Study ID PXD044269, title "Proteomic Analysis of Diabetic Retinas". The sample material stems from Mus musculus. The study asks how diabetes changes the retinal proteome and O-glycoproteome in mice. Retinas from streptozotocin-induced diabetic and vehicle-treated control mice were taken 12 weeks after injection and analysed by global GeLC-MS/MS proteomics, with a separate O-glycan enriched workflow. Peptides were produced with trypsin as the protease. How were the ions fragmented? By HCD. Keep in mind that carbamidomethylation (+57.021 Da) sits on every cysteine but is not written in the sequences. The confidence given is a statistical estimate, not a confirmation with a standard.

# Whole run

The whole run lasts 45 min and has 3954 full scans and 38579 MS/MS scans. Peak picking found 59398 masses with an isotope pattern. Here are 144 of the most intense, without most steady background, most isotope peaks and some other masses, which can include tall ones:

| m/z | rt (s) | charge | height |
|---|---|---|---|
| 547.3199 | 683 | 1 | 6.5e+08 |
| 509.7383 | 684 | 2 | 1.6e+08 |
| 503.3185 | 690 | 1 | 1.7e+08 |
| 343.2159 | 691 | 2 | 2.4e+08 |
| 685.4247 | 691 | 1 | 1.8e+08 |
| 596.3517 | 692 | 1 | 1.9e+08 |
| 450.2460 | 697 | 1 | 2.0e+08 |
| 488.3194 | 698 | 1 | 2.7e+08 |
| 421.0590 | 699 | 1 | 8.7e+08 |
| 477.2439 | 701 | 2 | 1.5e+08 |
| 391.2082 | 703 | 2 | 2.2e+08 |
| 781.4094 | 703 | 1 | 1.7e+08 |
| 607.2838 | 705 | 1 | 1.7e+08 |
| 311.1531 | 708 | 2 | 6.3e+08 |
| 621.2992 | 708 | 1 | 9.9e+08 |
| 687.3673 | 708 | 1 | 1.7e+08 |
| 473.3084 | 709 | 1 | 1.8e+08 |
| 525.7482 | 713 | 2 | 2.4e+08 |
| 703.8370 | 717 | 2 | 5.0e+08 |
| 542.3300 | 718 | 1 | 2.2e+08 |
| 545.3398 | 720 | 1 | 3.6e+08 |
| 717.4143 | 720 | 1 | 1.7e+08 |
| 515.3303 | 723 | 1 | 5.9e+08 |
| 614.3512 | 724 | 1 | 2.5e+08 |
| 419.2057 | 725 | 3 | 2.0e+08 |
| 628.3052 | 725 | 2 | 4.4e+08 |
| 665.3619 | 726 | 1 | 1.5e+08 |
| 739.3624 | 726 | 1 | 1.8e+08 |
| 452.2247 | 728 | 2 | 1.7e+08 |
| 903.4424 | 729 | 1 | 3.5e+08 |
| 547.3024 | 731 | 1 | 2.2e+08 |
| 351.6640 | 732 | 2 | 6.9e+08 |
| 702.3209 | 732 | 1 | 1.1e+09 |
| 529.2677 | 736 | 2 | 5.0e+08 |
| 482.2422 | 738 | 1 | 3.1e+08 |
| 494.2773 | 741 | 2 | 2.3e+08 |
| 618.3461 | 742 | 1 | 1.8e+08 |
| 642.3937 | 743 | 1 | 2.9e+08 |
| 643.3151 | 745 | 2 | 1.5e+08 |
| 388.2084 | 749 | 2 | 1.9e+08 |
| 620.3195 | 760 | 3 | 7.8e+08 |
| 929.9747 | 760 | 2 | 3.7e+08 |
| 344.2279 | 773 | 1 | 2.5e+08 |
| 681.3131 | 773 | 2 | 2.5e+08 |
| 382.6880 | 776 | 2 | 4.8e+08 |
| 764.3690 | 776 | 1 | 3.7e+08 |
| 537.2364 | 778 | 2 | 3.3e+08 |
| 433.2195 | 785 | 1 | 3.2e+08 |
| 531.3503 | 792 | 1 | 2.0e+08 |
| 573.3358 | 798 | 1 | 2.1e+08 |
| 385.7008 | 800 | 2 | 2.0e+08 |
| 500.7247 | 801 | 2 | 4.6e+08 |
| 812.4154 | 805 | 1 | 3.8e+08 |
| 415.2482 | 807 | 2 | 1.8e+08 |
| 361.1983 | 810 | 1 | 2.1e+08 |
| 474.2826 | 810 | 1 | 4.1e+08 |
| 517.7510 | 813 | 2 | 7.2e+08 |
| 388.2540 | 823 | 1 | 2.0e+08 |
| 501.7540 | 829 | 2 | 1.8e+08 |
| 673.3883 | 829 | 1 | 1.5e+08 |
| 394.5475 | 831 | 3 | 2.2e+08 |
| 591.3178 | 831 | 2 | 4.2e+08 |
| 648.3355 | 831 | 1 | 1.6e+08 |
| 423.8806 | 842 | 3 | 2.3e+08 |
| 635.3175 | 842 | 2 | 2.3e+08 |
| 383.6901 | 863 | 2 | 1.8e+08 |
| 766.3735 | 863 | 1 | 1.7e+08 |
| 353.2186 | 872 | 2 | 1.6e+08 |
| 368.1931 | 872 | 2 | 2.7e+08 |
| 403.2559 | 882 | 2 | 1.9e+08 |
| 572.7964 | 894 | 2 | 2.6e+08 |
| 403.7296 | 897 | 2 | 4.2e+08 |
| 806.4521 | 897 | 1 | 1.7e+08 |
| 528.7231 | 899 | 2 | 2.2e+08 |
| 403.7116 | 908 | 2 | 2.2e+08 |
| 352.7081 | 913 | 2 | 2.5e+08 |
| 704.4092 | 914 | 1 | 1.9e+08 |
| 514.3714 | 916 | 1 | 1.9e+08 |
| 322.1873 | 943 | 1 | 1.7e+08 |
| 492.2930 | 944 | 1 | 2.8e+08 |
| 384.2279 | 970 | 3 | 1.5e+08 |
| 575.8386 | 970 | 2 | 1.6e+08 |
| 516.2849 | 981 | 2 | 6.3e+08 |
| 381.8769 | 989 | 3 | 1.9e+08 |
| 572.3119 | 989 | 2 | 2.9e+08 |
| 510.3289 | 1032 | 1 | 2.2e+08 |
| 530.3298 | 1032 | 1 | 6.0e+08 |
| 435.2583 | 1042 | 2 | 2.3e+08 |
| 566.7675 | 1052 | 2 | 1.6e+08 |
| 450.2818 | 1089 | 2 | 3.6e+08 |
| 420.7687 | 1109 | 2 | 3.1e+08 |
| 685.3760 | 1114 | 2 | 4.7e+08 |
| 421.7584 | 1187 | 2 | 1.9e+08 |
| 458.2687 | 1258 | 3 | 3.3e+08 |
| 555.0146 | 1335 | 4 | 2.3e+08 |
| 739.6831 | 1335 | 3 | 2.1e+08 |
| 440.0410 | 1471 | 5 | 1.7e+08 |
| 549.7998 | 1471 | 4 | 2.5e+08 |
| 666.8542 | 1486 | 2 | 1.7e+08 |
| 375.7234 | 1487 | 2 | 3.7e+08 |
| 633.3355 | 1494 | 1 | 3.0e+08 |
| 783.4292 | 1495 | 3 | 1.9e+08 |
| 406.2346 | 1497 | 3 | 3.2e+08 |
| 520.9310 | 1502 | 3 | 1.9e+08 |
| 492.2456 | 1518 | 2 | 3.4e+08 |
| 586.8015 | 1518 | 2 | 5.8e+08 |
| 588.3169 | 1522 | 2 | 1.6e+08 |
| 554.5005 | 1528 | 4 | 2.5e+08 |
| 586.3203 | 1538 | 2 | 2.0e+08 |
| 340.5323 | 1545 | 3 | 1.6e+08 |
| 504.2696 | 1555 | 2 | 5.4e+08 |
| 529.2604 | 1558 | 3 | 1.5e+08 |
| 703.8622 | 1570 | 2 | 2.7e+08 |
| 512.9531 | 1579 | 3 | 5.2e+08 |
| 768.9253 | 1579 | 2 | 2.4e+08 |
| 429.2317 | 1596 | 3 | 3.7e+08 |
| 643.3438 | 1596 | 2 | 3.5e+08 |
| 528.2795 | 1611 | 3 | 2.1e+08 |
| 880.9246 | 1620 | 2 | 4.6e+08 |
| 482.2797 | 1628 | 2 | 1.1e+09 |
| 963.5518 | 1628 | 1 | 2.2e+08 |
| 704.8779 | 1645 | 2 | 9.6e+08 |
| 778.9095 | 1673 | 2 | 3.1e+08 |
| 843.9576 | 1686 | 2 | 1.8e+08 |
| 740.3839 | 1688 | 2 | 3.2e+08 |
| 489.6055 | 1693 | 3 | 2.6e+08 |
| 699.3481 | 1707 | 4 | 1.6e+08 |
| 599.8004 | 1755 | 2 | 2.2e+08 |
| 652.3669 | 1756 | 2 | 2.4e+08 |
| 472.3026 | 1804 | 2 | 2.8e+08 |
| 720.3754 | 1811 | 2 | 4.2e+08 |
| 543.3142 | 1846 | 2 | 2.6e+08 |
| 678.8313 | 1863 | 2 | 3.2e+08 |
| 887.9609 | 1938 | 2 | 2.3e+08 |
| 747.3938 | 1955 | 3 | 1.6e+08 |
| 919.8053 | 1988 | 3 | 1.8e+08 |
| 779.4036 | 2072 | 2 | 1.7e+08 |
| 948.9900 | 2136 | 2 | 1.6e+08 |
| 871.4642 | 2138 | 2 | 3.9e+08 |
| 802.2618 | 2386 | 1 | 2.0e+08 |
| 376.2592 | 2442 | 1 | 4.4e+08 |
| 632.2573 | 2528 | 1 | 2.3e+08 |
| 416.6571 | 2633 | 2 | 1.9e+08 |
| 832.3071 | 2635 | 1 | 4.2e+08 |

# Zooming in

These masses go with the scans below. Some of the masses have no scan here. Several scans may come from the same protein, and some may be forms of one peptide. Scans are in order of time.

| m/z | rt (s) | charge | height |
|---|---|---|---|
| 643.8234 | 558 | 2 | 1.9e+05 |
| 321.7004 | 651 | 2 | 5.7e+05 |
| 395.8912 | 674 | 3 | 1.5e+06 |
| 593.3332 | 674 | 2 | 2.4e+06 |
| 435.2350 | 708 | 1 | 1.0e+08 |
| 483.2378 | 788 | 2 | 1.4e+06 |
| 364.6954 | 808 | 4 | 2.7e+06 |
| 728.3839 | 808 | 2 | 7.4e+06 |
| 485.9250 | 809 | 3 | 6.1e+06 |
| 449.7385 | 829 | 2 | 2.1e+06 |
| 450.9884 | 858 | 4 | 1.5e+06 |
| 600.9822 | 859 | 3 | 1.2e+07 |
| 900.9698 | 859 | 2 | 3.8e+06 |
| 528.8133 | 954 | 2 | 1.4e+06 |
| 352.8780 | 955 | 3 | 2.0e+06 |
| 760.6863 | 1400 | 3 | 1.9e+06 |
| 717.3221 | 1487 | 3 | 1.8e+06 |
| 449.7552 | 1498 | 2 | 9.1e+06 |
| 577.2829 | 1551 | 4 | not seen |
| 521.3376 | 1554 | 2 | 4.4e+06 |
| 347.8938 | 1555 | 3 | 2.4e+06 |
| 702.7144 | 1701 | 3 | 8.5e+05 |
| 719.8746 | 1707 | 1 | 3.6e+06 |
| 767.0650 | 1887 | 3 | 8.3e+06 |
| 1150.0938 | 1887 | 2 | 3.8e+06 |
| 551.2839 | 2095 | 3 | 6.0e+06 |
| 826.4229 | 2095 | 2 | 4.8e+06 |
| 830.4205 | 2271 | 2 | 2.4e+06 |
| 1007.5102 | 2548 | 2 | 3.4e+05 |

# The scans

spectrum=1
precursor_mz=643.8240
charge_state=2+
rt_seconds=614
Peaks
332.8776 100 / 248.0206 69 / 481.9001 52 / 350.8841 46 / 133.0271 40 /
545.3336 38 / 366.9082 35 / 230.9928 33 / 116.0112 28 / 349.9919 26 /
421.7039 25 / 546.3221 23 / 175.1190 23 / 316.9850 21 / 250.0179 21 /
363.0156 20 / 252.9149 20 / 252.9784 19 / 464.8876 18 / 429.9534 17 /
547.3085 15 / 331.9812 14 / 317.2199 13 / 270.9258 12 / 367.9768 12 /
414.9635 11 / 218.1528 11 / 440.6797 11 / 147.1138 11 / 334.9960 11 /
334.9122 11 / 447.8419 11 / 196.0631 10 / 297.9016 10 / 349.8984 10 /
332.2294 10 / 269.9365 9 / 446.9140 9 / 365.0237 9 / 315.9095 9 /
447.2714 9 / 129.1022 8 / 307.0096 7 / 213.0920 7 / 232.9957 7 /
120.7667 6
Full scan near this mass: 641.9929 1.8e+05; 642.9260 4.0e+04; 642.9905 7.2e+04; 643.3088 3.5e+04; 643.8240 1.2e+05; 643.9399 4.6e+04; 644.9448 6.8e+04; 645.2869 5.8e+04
Likeliest peptide: no confident match

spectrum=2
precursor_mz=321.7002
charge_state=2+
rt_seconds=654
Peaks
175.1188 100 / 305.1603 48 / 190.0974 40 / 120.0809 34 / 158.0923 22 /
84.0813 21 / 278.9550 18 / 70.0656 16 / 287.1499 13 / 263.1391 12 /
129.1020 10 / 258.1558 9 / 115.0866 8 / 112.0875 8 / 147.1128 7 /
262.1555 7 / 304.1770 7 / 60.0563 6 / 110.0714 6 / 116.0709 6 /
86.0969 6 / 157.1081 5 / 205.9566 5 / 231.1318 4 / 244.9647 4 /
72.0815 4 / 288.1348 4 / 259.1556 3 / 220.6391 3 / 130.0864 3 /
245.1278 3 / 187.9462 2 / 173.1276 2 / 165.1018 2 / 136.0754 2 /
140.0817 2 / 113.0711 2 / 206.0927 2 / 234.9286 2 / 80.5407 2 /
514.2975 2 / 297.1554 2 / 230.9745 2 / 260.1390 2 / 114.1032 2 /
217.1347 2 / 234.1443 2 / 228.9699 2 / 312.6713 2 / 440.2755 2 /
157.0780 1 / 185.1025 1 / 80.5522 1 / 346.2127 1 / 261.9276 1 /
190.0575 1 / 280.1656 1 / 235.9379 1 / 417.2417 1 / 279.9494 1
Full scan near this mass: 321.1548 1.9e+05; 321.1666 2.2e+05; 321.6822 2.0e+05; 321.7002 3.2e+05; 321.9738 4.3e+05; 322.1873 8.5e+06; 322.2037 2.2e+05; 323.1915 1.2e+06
Likeliest peptide: KPAGAAK
Reliability: 90%
Annotation: 147.11 [y1] | 346.21 [y4] | 417.24 [y5] | 514.30 [y6] | 129.10 [y1-H2O] | 130.09 [y1-NH3] | 280.17 [b3-NH3] | 70.07 [immonium P] | 84.08 [immonium K-NH3]

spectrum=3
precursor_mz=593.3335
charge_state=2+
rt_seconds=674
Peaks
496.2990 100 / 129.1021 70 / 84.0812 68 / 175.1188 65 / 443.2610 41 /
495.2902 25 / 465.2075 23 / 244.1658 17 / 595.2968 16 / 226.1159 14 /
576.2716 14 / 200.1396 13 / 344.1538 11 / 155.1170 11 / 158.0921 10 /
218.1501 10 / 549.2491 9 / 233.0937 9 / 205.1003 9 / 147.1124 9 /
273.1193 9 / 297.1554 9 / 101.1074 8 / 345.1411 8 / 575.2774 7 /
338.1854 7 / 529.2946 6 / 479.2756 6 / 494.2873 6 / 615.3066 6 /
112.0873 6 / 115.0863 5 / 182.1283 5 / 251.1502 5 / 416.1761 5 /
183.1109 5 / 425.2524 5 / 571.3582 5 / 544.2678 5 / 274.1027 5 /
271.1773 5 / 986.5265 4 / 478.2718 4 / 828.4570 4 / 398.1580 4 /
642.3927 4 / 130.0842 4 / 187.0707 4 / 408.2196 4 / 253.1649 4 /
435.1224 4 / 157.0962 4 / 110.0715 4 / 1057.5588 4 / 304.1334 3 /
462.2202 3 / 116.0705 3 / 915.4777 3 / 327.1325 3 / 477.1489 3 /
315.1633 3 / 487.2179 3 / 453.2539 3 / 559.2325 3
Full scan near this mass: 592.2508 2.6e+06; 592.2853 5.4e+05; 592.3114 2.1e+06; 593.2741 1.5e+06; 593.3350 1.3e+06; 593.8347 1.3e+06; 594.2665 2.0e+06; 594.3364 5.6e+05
Likeliest peptide: KAASGEAKPQAK
Reliability: 99%
Annotation: 147.11 [y1] | 218.15 [y2] | 443.26 [y4] | 571.36 [y5] | 642.39 [y6] | 828.46 [y8] | 915.48 [y9] | 986.53 [y10] | 1057.56 [y11] | 529.29 [y11++] | 200.14 [b2] | 271.18 [b3] | 544.27 [b6] | 615.31 [b7] | 129.10 [y1-H2O] | 130.08 [y1-NH3] | 425.25 [y4-H2O] | 182.13 [b2-H2O] | 183.11 [b2-NH3] | 253.16 [b3-H2O] | 101.11 [a1] | 84.08 [immonium K-NH3]

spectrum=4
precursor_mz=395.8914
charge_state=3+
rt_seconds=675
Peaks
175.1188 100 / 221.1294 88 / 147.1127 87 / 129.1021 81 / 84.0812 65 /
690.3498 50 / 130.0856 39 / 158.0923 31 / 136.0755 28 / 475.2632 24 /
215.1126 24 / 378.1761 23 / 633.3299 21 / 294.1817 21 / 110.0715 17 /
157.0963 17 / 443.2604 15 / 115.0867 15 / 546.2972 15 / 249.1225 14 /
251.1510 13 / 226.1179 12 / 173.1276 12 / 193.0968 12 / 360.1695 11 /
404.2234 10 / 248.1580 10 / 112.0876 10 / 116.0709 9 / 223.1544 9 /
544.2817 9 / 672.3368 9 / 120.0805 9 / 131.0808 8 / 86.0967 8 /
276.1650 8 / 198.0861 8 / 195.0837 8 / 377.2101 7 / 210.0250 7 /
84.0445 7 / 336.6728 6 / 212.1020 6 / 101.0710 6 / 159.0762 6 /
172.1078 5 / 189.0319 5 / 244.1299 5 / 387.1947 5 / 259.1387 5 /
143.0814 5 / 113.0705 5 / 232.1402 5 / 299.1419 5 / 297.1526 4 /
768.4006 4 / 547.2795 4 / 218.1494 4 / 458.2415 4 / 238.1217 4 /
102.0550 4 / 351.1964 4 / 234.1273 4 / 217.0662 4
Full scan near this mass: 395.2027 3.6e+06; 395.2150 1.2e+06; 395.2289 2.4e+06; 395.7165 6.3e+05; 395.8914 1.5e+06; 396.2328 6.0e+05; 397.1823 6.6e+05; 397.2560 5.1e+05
Same neutral mass as scan 3, in a different charge state and at about the same time. The peaks in common include scan 3's y1, y2 and y4.
Likeliest peptide: KAASGEAKPQAK
Reliability: 90%
Annotation: 147.11 [y1] | 218.15 [y2] | 443.26 [y4] | 129.10 [y1-H2O] | 130.09 [y1-NH3] | 84.04 [immonium E-H2O] | 84.08 [immonium K-NH3] | 101.07 [immonium Q] | 102.06 [immonium E]
Apparently also in the isolation window: VGSAAQTR (2+), giving 157.10 [b2] | 175.12 [y1] | 244.13 [b3] | 276.17 [y2] | 404.22 [y3] | 475.26 [y4] | 546.30 [y5] | 633.33 [y6] | 690.35 [y7]

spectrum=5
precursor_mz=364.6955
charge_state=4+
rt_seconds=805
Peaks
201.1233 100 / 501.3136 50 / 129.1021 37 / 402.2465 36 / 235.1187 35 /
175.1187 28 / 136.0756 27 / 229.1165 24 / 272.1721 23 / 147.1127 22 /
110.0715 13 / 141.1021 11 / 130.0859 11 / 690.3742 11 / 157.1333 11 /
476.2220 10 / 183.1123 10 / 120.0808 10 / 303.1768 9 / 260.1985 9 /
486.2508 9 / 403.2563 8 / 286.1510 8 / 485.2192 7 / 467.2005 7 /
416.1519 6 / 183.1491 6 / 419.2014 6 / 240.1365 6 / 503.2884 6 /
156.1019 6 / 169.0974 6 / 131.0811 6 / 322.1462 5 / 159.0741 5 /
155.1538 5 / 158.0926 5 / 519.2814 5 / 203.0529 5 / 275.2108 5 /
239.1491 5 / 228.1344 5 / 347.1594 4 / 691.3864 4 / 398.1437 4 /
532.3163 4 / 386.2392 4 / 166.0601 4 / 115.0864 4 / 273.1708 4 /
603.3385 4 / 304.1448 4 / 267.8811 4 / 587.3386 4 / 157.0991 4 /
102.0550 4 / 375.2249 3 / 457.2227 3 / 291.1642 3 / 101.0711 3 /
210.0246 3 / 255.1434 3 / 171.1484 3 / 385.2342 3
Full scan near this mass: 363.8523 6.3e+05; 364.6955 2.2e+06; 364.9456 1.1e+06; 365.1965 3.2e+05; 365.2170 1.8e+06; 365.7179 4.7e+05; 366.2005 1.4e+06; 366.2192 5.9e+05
Likeliest peptide: PHSYPALSAEQKK
Reliability: 99%
Annotation: 147.11 [y1] | 275.21 [y2] | 532.32 [y4] | 603.34 [y5] | 690.37 [y6] | 235.12 [b2] | 322.15 [b3] | 485.22 [b4] | 129.10 [y1-H2O] | 130.09 [y1-NH3] | 386.24 [y3-NH3] | 304.14 [b3-H2O] | 467.20 [b4-H2O] | 457.22 [a4] | 101.07 [immonium Q] | 102.06 [immonium E] | 110.07 [immonium H] | 136.08 [immonium Y]

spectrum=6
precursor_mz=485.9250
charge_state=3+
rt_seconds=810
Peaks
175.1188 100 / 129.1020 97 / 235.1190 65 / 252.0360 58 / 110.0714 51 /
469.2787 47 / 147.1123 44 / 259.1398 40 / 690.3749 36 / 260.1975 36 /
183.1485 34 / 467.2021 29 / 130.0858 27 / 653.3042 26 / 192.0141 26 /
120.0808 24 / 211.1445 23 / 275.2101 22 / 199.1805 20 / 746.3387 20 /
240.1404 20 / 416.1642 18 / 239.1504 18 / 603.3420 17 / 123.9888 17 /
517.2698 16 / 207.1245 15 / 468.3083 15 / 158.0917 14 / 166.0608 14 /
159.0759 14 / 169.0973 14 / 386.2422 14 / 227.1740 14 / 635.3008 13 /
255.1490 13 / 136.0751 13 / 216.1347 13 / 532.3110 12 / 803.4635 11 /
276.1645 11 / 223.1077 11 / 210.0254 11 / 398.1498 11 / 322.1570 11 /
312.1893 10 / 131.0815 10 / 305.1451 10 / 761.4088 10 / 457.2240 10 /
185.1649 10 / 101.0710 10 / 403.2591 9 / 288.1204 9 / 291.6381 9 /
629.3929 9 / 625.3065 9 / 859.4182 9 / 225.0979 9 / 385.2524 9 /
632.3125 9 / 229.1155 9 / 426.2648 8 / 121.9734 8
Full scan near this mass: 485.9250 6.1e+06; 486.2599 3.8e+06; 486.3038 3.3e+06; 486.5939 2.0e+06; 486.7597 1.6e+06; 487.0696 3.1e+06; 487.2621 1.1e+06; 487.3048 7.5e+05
The same neutral mass as scan 5, in a different charge state and at about the same time. Recurring here: that scan's b2, y1, y2, y4, y5 and y6.
Likeliest peptide: PHSYPALSAEQKK
Reliability: 99%
Annotation: 147.11 [y1] | 275.21 [y2] | 403.26 [y3] | 532.31 [y4] | 603.34 [y5] | 690.37 [y6] | 803.46 [y7] | 235.12 [b2] | 322.16 [b3] | 291.64 [b5++] | 653.30 [b6] | 129.10 [y1-H2O] | 130.09 [y1-NH3] | 386.24 [y3-NH3] | 467.20 [b4-H2O] | 635.30 [b6-H2O] | 207.12 [a2] | 625.31 [a6] | 288.12 [int SAE] | 101.07 [immonium Q] | 110.07 [immonium H] | 136.08 [immonium Y]

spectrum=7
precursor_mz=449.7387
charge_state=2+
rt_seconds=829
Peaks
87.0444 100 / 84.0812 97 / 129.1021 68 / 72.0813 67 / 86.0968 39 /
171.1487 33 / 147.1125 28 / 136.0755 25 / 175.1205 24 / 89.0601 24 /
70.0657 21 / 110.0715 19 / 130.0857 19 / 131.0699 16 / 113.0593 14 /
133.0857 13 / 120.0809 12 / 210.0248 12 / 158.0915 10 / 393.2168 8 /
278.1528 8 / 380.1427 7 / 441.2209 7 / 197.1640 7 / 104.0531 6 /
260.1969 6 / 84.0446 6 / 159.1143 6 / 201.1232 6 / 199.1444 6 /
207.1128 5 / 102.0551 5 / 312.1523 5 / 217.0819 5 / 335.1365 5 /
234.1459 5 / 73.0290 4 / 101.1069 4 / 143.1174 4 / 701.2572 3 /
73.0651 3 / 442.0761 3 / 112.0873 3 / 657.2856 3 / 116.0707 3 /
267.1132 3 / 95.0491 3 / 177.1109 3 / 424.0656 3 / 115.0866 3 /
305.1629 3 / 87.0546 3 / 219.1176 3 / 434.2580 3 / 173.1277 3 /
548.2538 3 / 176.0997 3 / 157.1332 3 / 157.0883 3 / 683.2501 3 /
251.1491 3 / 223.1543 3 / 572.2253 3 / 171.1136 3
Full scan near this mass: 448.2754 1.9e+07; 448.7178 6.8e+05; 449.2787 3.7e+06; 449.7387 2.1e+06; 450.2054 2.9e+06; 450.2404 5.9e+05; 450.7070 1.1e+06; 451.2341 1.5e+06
Likeliest peptide: KLSEYMK
Reliability: 95%
Annotation: 147.11 [y1] | 278.15 [y2] | 441.22 [y3] | 657.29 [y5] | 129.10 [y1-H2O] | 130.09 [y1-NH3] | 101.11 [a1] | 84.04 [immonium E-H2O] | 84.08 [immonium K-NH3] | 86.10 [immonium L/I] | 102.06 [immonium E] | 104.05 [immonium M] | 136.08 [immonium Y]

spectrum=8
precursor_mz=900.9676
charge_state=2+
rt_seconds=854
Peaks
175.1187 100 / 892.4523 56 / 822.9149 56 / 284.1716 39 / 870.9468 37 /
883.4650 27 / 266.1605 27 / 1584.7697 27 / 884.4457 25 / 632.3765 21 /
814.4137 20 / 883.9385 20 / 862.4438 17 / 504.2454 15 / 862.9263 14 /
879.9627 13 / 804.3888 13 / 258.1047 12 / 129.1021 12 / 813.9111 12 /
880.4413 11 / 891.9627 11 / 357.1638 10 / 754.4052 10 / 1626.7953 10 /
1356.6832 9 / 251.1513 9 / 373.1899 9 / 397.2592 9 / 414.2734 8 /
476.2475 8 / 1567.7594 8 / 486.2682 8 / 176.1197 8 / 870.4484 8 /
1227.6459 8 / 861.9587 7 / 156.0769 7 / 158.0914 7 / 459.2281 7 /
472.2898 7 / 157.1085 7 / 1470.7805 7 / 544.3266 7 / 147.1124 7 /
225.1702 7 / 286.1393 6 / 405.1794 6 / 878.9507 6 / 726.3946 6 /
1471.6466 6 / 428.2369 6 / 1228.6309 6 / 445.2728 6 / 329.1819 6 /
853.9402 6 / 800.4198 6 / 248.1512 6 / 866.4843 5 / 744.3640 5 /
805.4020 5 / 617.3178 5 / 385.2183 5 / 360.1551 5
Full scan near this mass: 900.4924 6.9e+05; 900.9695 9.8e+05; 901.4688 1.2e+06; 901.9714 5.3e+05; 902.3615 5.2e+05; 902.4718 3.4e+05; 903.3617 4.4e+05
Likeliest peptide: RLSQIGVENTEENRR
Reliability: 90%
Annotation: 175.12 [y1] | 804.39 [y6] | 822.91 [y14++] | 1227.65 [b11] | 1356.68 [b12] | 1626.80 [b14] | 813.91 [b14++] | 157.11 [y1-H2O] | 158.09 [y1-NH3] | 428.24 [y3-NH3] | 814.41 [y14-NH3++] | 866.48 [b8-NH3] | 805.40 [b14-NH3++] | 891.96 [precursor-H2O++] | 892.45 [precursor-NH3++] | 286.14 [int GVE] | 329.18 [int LSQ]

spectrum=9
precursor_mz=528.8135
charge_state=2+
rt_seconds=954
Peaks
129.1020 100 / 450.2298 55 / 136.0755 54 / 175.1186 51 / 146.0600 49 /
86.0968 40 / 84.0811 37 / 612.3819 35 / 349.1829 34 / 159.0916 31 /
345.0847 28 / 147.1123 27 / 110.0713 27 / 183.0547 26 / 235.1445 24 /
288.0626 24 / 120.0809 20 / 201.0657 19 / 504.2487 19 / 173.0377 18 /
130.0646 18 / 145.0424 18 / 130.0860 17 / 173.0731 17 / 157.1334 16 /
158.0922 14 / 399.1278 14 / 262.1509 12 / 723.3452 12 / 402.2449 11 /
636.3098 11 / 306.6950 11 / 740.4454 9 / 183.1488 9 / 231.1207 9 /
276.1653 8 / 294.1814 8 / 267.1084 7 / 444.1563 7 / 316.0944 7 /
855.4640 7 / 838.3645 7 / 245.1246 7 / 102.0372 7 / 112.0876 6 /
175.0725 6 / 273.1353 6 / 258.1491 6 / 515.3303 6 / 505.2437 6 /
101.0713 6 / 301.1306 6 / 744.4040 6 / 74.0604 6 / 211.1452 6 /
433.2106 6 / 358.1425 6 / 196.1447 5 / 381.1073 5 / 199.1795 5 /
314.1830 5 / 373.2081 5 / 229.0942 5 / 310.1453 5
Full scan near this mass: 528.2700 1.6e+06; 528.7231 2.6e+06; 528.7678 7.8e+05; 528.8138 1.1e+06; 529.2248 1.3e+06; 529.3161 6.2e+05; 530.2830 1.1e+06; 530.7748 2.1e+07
Likeliest peptide: ALKHELAFK
Reliability: 90%
Annotation: 147.11 [y1] | 294.18 [y2] | 744.40 [y6] | 129.10 [y1-H2O] | 130.09 [y1-NH3] | 855.46 [y7-NH3] | 157.13 [a2] | 84.08 [immonium K-NH3] | 86.10 [immonium L/I] | 110.07 [immonium H] | 120.08 [immonium F]

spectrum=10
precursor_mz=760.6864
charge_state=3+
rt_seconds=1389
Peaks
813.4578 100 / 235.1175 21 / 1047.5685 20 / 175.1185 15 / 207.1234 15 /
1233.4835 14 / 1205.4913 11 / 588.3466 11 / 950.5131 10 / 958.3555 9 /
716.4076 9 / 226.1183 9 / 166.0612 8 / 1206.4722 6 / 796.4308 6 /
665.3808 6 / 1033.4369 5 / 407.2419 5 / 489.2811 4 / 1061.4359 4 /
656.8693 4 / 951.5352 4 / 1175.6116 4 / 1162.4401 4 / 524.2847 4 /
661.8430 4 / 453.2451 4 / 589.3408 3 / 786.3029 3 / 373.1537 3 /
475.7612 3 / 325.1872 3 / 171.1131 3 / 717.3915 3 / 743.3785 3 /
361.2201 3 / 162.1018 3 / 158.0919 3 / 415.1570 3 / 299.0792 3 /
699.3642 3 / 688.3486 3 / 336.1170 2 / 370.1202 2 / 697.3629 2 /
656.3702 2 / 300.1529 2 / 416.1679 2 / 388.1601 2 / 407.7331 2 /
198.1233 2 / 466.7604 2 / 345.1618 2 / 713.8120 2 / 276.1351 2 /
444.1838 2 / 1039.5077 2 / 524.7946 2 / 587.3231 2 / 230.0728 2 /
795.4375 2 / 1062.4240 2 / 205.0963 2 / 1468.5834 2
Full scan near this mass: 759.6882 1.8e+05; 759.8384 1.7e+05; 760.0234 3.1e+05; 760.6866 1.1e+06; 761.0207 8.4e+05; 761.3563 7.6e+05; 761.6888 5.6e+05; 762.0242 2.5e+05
Likeliest peptide: no reliable match

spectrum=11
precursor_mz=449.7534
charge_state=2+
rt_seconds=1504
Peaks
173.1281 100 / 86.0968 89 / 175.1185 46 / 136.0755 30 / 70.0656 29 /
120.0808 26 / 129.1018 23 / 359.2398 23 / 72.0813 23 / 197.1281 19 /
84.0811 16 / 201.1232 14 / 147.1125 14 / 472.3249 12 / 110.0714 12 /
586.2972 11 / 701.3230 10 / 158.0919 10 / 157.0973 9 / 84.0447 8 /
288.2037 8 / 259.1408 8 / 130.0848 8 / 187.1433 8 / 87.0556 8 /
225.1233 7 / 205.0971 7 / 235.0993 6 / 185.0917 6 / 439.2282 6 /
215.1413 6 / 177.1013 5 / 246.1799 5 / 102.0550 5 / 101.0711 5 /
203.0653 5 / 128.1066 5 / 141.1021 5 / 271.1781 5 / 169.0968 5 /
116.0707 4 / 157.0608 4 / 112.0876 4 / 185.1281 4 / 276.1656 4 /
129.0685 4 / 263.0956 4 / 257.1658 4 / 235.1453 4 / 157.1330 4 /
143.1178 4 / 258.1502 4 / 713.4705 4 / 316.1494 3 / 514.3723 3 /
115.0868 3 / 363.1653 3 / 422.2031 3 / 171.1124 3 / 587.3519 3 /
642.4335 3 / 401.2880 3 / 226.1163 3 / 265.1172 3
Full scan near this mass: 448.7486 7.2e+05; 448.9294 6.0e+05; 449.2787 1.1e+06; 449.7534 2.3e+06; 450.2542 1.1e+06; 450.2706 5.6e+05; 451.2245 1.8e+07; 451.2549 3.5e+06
Likeliest peptide: (pyro)-ELSDIALR
Reliability: 70%
Not ruled out: another sequence or form [30%]
Annotation: 175.12 [y1] | 288.20 [y2] | 359.24 [y3] | 472.32 [y4] | 587.35 [y5] | 225.12 [b2] | 158.09 [y1-NH3] | 271.18 [y2-NH3] | 84.04 [a1] | 197.13 [a2] | 316.15 [int LSD] | 86.10 [immonium L/I] | 102.06 [immonium E] | 112.09 [immonium R-NH3]

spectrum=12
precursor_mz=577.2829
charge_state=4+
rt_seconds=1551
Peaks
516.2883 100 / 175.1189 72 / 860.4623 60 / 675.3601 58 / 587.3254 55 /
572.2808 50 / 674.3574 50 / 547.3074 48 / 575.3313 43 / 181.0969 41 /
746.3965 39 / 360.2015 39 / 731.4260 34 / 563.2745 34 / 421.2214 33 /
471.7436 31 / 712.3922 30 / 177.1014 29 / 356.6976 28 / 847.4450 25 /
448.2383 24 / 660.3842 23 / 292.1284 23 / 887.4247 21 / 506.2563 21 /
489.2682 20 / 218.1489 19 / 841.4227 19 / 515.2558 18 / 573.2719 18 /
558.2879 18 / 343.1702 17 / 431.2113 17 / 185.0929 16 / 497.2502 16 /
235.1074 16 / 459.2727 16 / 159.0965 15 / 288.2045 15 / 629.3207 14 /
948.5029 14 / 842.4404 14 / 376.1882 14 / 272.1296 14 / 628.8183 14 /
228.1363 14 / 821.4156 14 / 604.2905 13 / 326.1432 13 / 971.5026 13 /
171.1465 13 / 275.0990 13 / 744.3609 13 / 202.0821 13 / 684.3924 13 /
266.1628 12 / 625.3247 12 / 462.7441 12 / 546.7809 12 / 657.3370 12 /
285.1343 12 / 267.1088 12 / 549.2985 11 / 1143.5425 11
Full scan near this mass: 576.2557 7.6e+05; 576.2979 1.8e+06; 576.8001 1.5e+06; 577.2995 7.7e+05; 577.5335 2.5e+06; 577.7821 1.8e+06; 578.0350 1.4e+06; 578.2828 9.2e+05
Likeliest peptide: RLTGFHETSNINDFSAGVANR
Reliability: 90%
Annotation: 175.12 [y1] | 360.20 [y3] | 459.27 [y4] | 516.29 [y5] | 587.33 [y6] | 674.36 [y7] | 821.42 [y8] | 575.33 [b5] | 712.39 [b6] | 356.70 [b6++] | 841.42 [b7] | 421.22 [b7++] | 471.74 [b8++] | 515.26 [b9++] | 1143.54 [b10] | 572.28 [b10++] | 628.82 [b11++] | 343.17 [y3-NH3] | 657.34 [y7-NH3] | 462.74 [b8-H2O++] | 506.26 [b9-H2O++] | 563.27 [b10-H2O++] | 887.42 [b16-NH3++] | 684.39 [a6] | 202.08 [int SN] | 228.14 [int NI] | 235.11 [int FS] | 267.11 [int HE] | 285.13 [int FH] | 629.32 [b11++ iso1]

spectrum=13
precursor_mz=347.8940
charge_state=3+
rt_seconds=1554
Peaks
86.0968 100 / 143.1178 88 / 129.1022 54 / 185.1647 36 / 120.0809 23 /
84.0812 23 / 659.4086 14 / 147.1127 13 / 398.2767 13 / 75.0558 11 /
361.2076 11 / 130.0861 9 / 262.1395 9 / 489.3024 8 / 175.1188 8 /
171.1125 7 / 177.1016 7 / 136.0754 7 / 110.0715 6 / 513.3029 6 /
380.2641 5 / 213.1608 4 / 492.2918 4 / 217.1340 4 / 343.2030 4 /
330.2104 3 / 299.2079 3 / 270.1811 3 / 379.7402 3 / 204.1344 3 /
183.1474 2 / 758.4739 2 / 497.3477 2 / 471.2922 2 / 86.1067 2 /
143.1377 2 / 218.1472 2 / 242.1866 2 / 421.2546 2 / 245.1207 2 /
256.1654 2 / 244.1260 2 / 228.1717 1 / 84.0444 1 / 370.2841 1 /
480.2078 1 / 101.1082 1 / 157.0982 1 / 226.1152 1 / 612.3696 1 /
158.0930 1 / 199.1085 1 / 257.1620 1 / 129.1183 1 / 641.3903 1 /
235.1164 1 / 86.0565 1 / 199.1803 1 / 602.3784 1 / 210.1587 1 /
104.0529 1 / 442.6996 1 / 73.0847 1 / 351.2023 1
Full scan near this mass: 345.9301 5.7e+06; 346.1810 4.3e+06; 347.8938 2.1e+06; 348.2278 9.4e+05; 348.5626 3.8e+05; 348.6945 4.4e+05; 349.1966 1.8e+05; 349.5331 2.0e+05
Likeliest peptide: GILVGIKVDK
Reliability: 99%
Annotation: 147.11 [y1] | 262.14 [y2] | 361.21 [y3] | 489.30 [y4] | 659.41 [y6] | 330.21 [y6++] | 758.47 [y7] | 379.74 [y7++] | 171.11 [b2] | 129.10 [y1-H2O] | 130.09 [y1-NH3] | 244.13 [y2-H2O] | 471.29 [y4-H2O] | 143.12 [a2] | 157.10 [int VG] | 185.16 [int LV-CO] | 213.16 [int LV] | 228.17 [int KV] | 242.19 [int IK] | 270.18 [int LVG] | 299.21 [int GIK] | 398.28 [int VGIK] | 84.08 [immonium K-NH3] | 86.10 [immonium L/I] | 101.11 [immonium K]

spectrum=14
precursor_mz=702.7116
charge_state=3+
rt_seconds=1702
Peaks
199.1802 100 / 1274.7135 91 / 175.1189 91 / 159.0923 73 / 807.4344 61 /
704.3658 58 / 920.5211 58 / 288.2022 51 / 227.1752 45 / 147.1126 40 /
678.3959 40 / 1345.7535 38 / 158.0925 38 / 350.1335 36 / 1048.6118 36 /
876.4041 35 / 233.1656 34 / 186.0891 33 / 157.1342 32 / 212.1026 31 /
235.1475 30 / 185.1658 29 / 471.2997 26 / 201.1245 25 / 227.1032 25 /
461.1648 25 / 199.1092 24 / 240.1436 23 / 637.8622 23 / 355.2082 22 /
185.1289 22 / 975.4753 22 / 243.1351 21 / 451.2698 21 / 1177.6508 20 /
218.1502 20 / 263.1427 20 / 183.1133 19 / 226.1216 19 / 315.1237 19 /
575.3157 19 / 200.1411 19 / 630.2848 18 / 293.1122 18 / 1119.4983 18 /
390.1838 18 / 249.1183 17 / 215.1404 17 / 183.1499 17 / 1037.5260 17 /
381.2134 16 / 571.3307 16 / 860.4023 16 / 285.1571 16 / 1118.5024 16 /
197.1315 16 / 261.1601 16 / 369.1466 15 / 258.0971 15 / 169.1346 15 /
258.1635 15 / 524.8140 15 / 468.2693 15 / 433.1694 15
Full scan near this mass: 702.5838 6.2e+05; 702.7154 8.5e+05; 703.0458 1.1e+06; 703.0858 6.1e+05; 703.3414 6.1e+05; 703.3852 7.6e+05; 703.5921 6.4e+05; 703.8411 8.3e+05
Likeliest peptide: LAQGEYVAPEKIENIYIR
Reliability: 99%
Annotation: 175.12 [y1] | 288.20 [y2] | 451.27 [y3] | 678.40 [y5] | 807.43 [y6] | 920.52 [y7] | 1048.61 [y8] | 524.81 [y8++] | 1177.65 [y9] | 1274.71 [y10] | 637.86 [y10++] | 1345.75 [y11] | 185.13 [b2] | 158.09 [y1-NH3] | 157.13 [a2] | 350.13 [int GEY]

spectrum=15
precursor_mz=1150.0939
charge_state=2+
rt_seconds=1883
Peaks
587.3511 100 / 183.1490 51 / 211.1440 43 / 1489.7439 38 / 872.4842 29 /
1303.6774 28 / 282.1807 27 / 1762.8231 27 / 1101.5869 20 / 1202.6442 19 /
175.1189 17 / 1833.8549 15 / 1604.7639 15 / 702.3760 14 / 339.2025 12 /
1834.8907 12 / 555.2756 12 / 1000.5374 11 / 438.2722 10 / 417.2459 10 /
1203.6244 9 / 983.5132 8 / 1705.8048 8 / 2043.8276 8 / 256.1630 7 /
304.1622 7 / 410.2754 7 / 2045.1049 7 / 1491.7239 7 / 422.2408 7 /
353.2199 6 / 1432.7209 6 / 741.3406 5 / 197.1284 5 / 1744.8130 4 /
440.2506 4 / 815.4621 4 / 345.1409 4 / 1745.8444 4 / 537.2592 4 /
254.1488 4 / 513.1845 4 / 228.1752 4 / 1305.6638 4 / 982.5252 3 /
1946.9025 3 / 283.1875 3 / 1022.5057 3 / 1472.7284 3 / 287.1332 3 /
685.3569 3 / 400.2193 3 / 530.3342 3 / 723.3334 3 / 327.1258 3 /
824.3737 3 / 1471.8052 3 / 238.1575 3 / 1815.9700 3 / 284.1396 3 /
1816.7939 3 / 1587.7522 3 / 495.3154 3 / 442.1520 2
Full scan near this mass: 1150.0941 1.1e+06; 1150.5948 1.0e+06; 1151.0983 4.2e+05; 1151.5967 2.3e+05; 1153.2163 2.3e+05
Likeliest peptide: GVVPLAGTDGETTTQGLDGLLER
Reliability: 99%
Annotation: 175.12 [y1] | 304.16 [y2] | 417.25 [y3] | 530.33 [y4] | 587.35 [y5] | 702.38 [y6] | 815.46 [y7] | 872.48 [y8] | 1000.54 [y9] | 1101.59 [y10] | 1202.64 [y11] | 1303.68 [y12] | 1432.72 [y13] | 1489.74 [y14] | 1604.76 [y15] | 1705.80 [y16] | 1762.82 [y17] | 1833.85 [y18] | 1022.51 [y20++] | 256.16 [b3] | 353.22 [b4] | 287.13 [y2-NH3] | 400.22 [y3-NH3] | 685.36 [y6-NH3] | 982.53 [y9-H2O] | 983.51 [y9-NH3] | 1472.73 [y14-NH3] | 1587.75 [y15-NH3] | 1744.81 [y17-H2O] | 1745.84 [y17-NH3] | 238.16 [b3-H2O] | 228.18 [a3] | 183.15 [int PL-CO] | 197.13 [int VP] | 211.14 [int PL] | 282.18 [int PLA] | 339.20 [int PLAG] | 345.14 [int AGTD] | 440.25 [int PLAGT] | 555.28 [int PLAGTD]

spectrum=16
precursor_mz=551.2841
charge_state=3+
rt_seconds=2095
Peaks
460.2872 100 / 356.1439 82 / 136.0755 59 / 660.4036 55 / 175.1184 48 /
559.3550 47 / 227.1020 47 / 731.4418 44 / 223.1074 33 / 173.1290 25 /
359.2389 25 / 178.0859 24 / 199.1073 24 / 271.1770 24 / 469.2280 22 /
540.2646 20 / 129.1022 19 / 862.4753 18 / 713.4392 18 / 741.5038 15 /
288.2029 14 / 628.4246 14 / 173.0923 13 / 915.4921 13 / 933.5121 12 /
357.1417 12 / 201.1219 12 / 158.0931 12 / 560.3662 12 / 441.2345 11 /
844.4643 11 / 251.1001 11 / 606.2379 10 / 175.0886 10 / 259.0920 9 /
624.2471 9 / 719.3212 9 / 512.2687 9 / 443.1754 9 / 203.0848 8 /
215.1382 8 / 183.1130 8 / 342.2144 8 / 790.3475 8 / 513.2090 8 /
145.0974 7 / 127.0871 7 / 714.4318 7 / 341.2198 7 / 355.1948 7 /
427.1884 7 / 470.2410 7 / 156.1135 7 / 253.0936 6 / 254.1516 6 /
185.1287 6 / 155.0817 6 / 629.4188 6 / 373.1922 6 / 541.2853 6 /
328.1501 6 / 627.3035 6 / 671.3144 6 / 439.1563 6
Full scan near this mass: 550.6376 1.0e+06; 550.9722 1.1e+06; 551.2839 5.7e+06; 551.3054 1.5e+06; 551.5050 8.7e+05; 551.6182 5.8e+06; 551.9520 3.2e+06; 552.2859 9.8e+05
Likeliest peptide: YSPEEIAMATVTALR
Reliability: 99%
Annotation: 175.12 [y1] | 288.20 [y2] | 359.24 [y3] | 460.29 [y4] | 559.36 [y5] | 660.40 [y6] | 731.44 [y7] | 862.48 [y8] | 933.51 [y9] | 251.10 [b2] | 606.24 [b5] | 719.32 [b6] | 790.35 [b7] | 158.09 [y1-NH3] | 271.18 [y2-NH3] | 342.21 [y3-NH3] | 713.44 [y7-H2O] | 844.46 [y8-H2O] | 915.49 [y9-H2O] | 223.11 [a2] | 145.10 [int AT-CO] | 155.08 [int AT-H2O] | 173.09 [int AT] | 173.13 [int TV-CO] | 175.09 [int AM-CO] | 183.11 [int TV-H2O] | 185.13 [int IA] | 199.11 [int PE-CO] | 201.12 [int TV] | 203.08 [int AM] | 227.10 [int PE] | 259.09 [int EE] | 356.14 [int PEE] | 443.18 [int SPEE] | 469.23 [int PEEI] | 540.26 [int PEEIA] | 136.08 [immonium Y]

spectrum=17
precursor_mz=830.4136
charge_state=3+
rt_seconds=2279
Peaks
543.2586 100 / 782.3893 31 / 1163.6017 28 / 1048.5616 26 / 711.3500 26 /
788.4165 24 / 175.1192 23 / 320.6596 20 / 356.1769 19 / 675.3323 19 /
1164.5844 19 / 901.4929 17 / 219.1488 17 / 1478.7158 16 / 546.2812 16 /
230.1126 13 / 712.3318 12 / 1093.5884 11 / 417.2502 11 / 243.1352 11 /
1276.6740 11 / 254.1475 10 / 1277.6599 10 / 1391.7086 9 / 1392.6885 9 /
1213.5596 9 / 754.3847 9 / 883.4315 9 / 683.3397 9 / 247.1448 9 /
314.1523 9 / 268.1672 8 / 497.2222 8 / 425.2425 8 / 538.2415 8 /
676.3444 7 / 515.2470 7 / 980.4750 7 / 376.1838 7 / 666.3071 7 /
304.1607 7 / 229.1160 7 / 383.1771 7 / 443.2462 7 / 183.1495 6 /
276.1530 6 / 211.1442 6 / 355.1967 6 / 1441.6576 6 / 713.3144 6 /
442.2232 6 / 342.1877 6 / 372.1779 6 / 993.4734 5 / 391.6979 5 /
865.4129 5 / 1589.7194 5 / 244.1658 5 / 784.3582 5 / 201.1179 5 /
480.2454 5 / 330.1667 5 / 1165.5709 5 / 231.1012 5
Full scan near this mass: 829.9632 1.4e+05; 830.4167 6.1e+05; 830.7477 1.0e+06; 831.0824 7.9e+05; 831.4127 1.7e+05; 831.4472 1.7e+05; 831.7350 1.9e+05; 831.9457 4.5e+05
Likeliest peptide: no peptide assigned

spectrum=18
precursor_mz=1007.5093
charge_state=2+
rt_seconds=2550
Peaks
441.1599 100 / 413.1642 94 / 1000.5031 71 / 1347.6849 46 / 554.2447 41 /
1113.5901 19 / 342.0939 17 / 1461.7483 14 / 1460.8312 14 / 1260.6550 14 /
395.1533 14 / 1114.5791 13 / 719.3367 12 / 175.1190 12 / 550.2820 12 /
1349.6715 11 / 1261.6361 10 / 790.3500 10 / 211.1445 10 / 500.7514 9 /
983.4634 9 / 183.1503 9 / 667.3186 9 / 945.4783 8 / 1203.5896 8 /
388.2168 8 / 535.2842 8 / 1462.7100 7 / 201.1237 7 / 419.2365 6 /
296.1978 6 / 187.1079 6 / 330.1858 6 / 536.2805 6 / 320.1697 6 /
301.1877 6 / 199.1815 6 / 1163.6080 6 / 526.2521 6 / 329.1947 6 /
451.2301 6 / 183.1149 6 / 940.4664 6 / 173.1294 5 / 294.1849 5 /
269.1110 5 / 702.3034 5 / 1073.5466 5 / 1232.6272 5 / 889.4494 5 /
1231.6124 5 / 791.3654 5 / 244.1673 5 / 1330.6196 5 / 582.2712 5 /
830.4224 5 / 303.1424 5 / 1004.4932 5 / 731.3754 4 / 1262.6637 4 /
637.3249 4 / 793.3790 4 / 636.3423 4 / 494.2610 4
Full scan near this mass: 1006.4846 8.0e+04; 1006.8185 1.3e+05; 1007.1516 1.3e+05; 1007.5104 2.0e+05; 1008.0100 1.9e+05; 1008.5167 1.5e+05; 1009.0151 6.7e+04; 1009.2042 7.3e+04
Likeliest peptide: (pyro)-QDDVLISFLPLAHMFER
Reliability: 99%
Annotation: 175.12 [y1] | 451.23 [y3] | 582.27 [y4] | 719.34 [y5] | 1000.50 [y8] | 500.75 [y8++] | 1113.59 [y9] | 1260.66 [y10] | 1347.68 [y11] | 342.09 [b3] | 441.16 [b4] | 554.24 [b5] | 702.30 [y5-NH3] | 413.16 [a4] | 526.25 [a5] | 173.13 [int IS-CO] | 183.15 [int LP-CO] | 201.12 [int IS] | 211.14 [int LP] | 550.28 [int PLAHM]
Apparently also in the isolation window: YRLPSNVDQSALSCSLSADGM(ox)LTFSGPK (3+), giving 244.17 [y2] | 301.19 [y3] | 320.17 [b2] | 388.22 [y4] | 535.28 [y5] | 945.48 [b8] | 1231.61 [b11]

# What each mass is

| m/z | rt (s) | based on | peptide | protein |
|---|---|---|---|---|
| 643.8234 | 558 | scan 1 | no label | - |
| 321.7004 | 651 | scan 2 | KPAGAAK | H1-2 (or a close relative) |
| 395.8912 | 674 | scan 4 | KAASGEAKPQAK | H1-2 |
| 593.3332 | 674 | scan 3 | KAASGEAKPQAK | H1-2 |
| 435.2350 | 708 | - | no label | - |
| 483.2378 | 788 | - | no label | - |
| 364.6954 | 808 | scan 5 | PHSYPALSAEQKK | Aldoc |
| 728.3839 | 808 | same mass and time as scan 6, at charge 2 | PHSYPALSAEQKK | Aldoc |
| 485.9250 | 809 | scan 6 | PHSYPALSAEQKK | Aldoc |
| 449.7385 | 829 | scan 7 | KLSEYMK | Rufy3 |
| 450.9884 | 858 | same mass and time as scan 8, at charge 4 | RLSQIGVENTEENRR | Aldoc |
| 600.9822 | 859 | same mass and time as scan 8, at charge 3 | RLSQIGVENTEENRR | Aldoc |
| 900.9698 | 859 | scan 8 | RLSQIGVENTEENRR | Aldoc |
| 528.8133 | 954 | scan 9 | ALKHELAFK | Rufy3 |
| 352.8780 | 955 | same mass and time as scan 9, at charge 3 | ALKHELAFK | Rufy3 |
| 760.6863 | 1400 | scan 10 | no label | - |
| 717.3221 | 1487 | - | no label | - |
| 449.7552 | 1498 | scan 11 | (pyro)-ELSDIALR (uncertain) | Aldoc, if the peptide is right |
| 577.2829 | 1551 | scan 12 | RLTGFHETSNINDFSAGVANR | Glul |
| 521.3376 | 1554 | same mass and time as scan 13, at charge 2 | GILVGIKVDK | Aldoc |
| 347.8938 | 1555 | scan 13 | GILVGIKVDK | Aldoc |
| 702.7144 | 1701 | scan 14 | LAQGEYVAPEKIENIYIR | Acsl6 |
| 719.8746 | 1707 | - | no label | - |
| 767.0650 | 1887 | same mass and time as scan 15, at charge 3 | GVVPLAGTDGETTTQGLDGLLER | Aldoc |
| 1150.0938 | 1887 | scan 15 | GVVPLAGTDGETTTQGLDGLLER | Aldoc |
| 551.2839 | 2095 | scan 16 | YSPEEIAMATVTALR | Aldoc |
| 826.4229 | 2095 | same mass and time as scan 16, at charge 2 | YSPEEIAMATVTALR | Aldoc |
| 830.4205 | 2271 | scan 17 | no label | - |
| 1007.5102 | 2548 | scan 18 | (pyro)-QDDVLISFLPLAHMFER | Acsl6 |

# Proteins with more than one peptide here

- Scans 2, 3 and 4: 2 peptides of Histone H1.2 (H1-2, P15864). These scans cover residues 110-121 and 130-136 of its 212 residues. 1 of the peptides could also come from a close relative.
- Scans 5, 6, 8, 13, 15 and 16: 5 peptides of Fructose-bisphosphate aldolase C (Aldoc, P05063). These scans cover residues 2-14, 43-57, 102-134 and 244-258 of its 363 residues. Scan 11 may belong here too.
- Scans 7 and 9: 2 peptides of Protein RUFY3 (Rufy3, Q9D394). These scans cover residues 175-181 and 403-411 of its 469 residues.
- Scans 14 and 18: 2 peptides of Long-chain-fatty-acid--CoA ligase 6 (Acsl6, Q91WC3). These scans cover residues 312-328 and 562-579 of its 697 residues.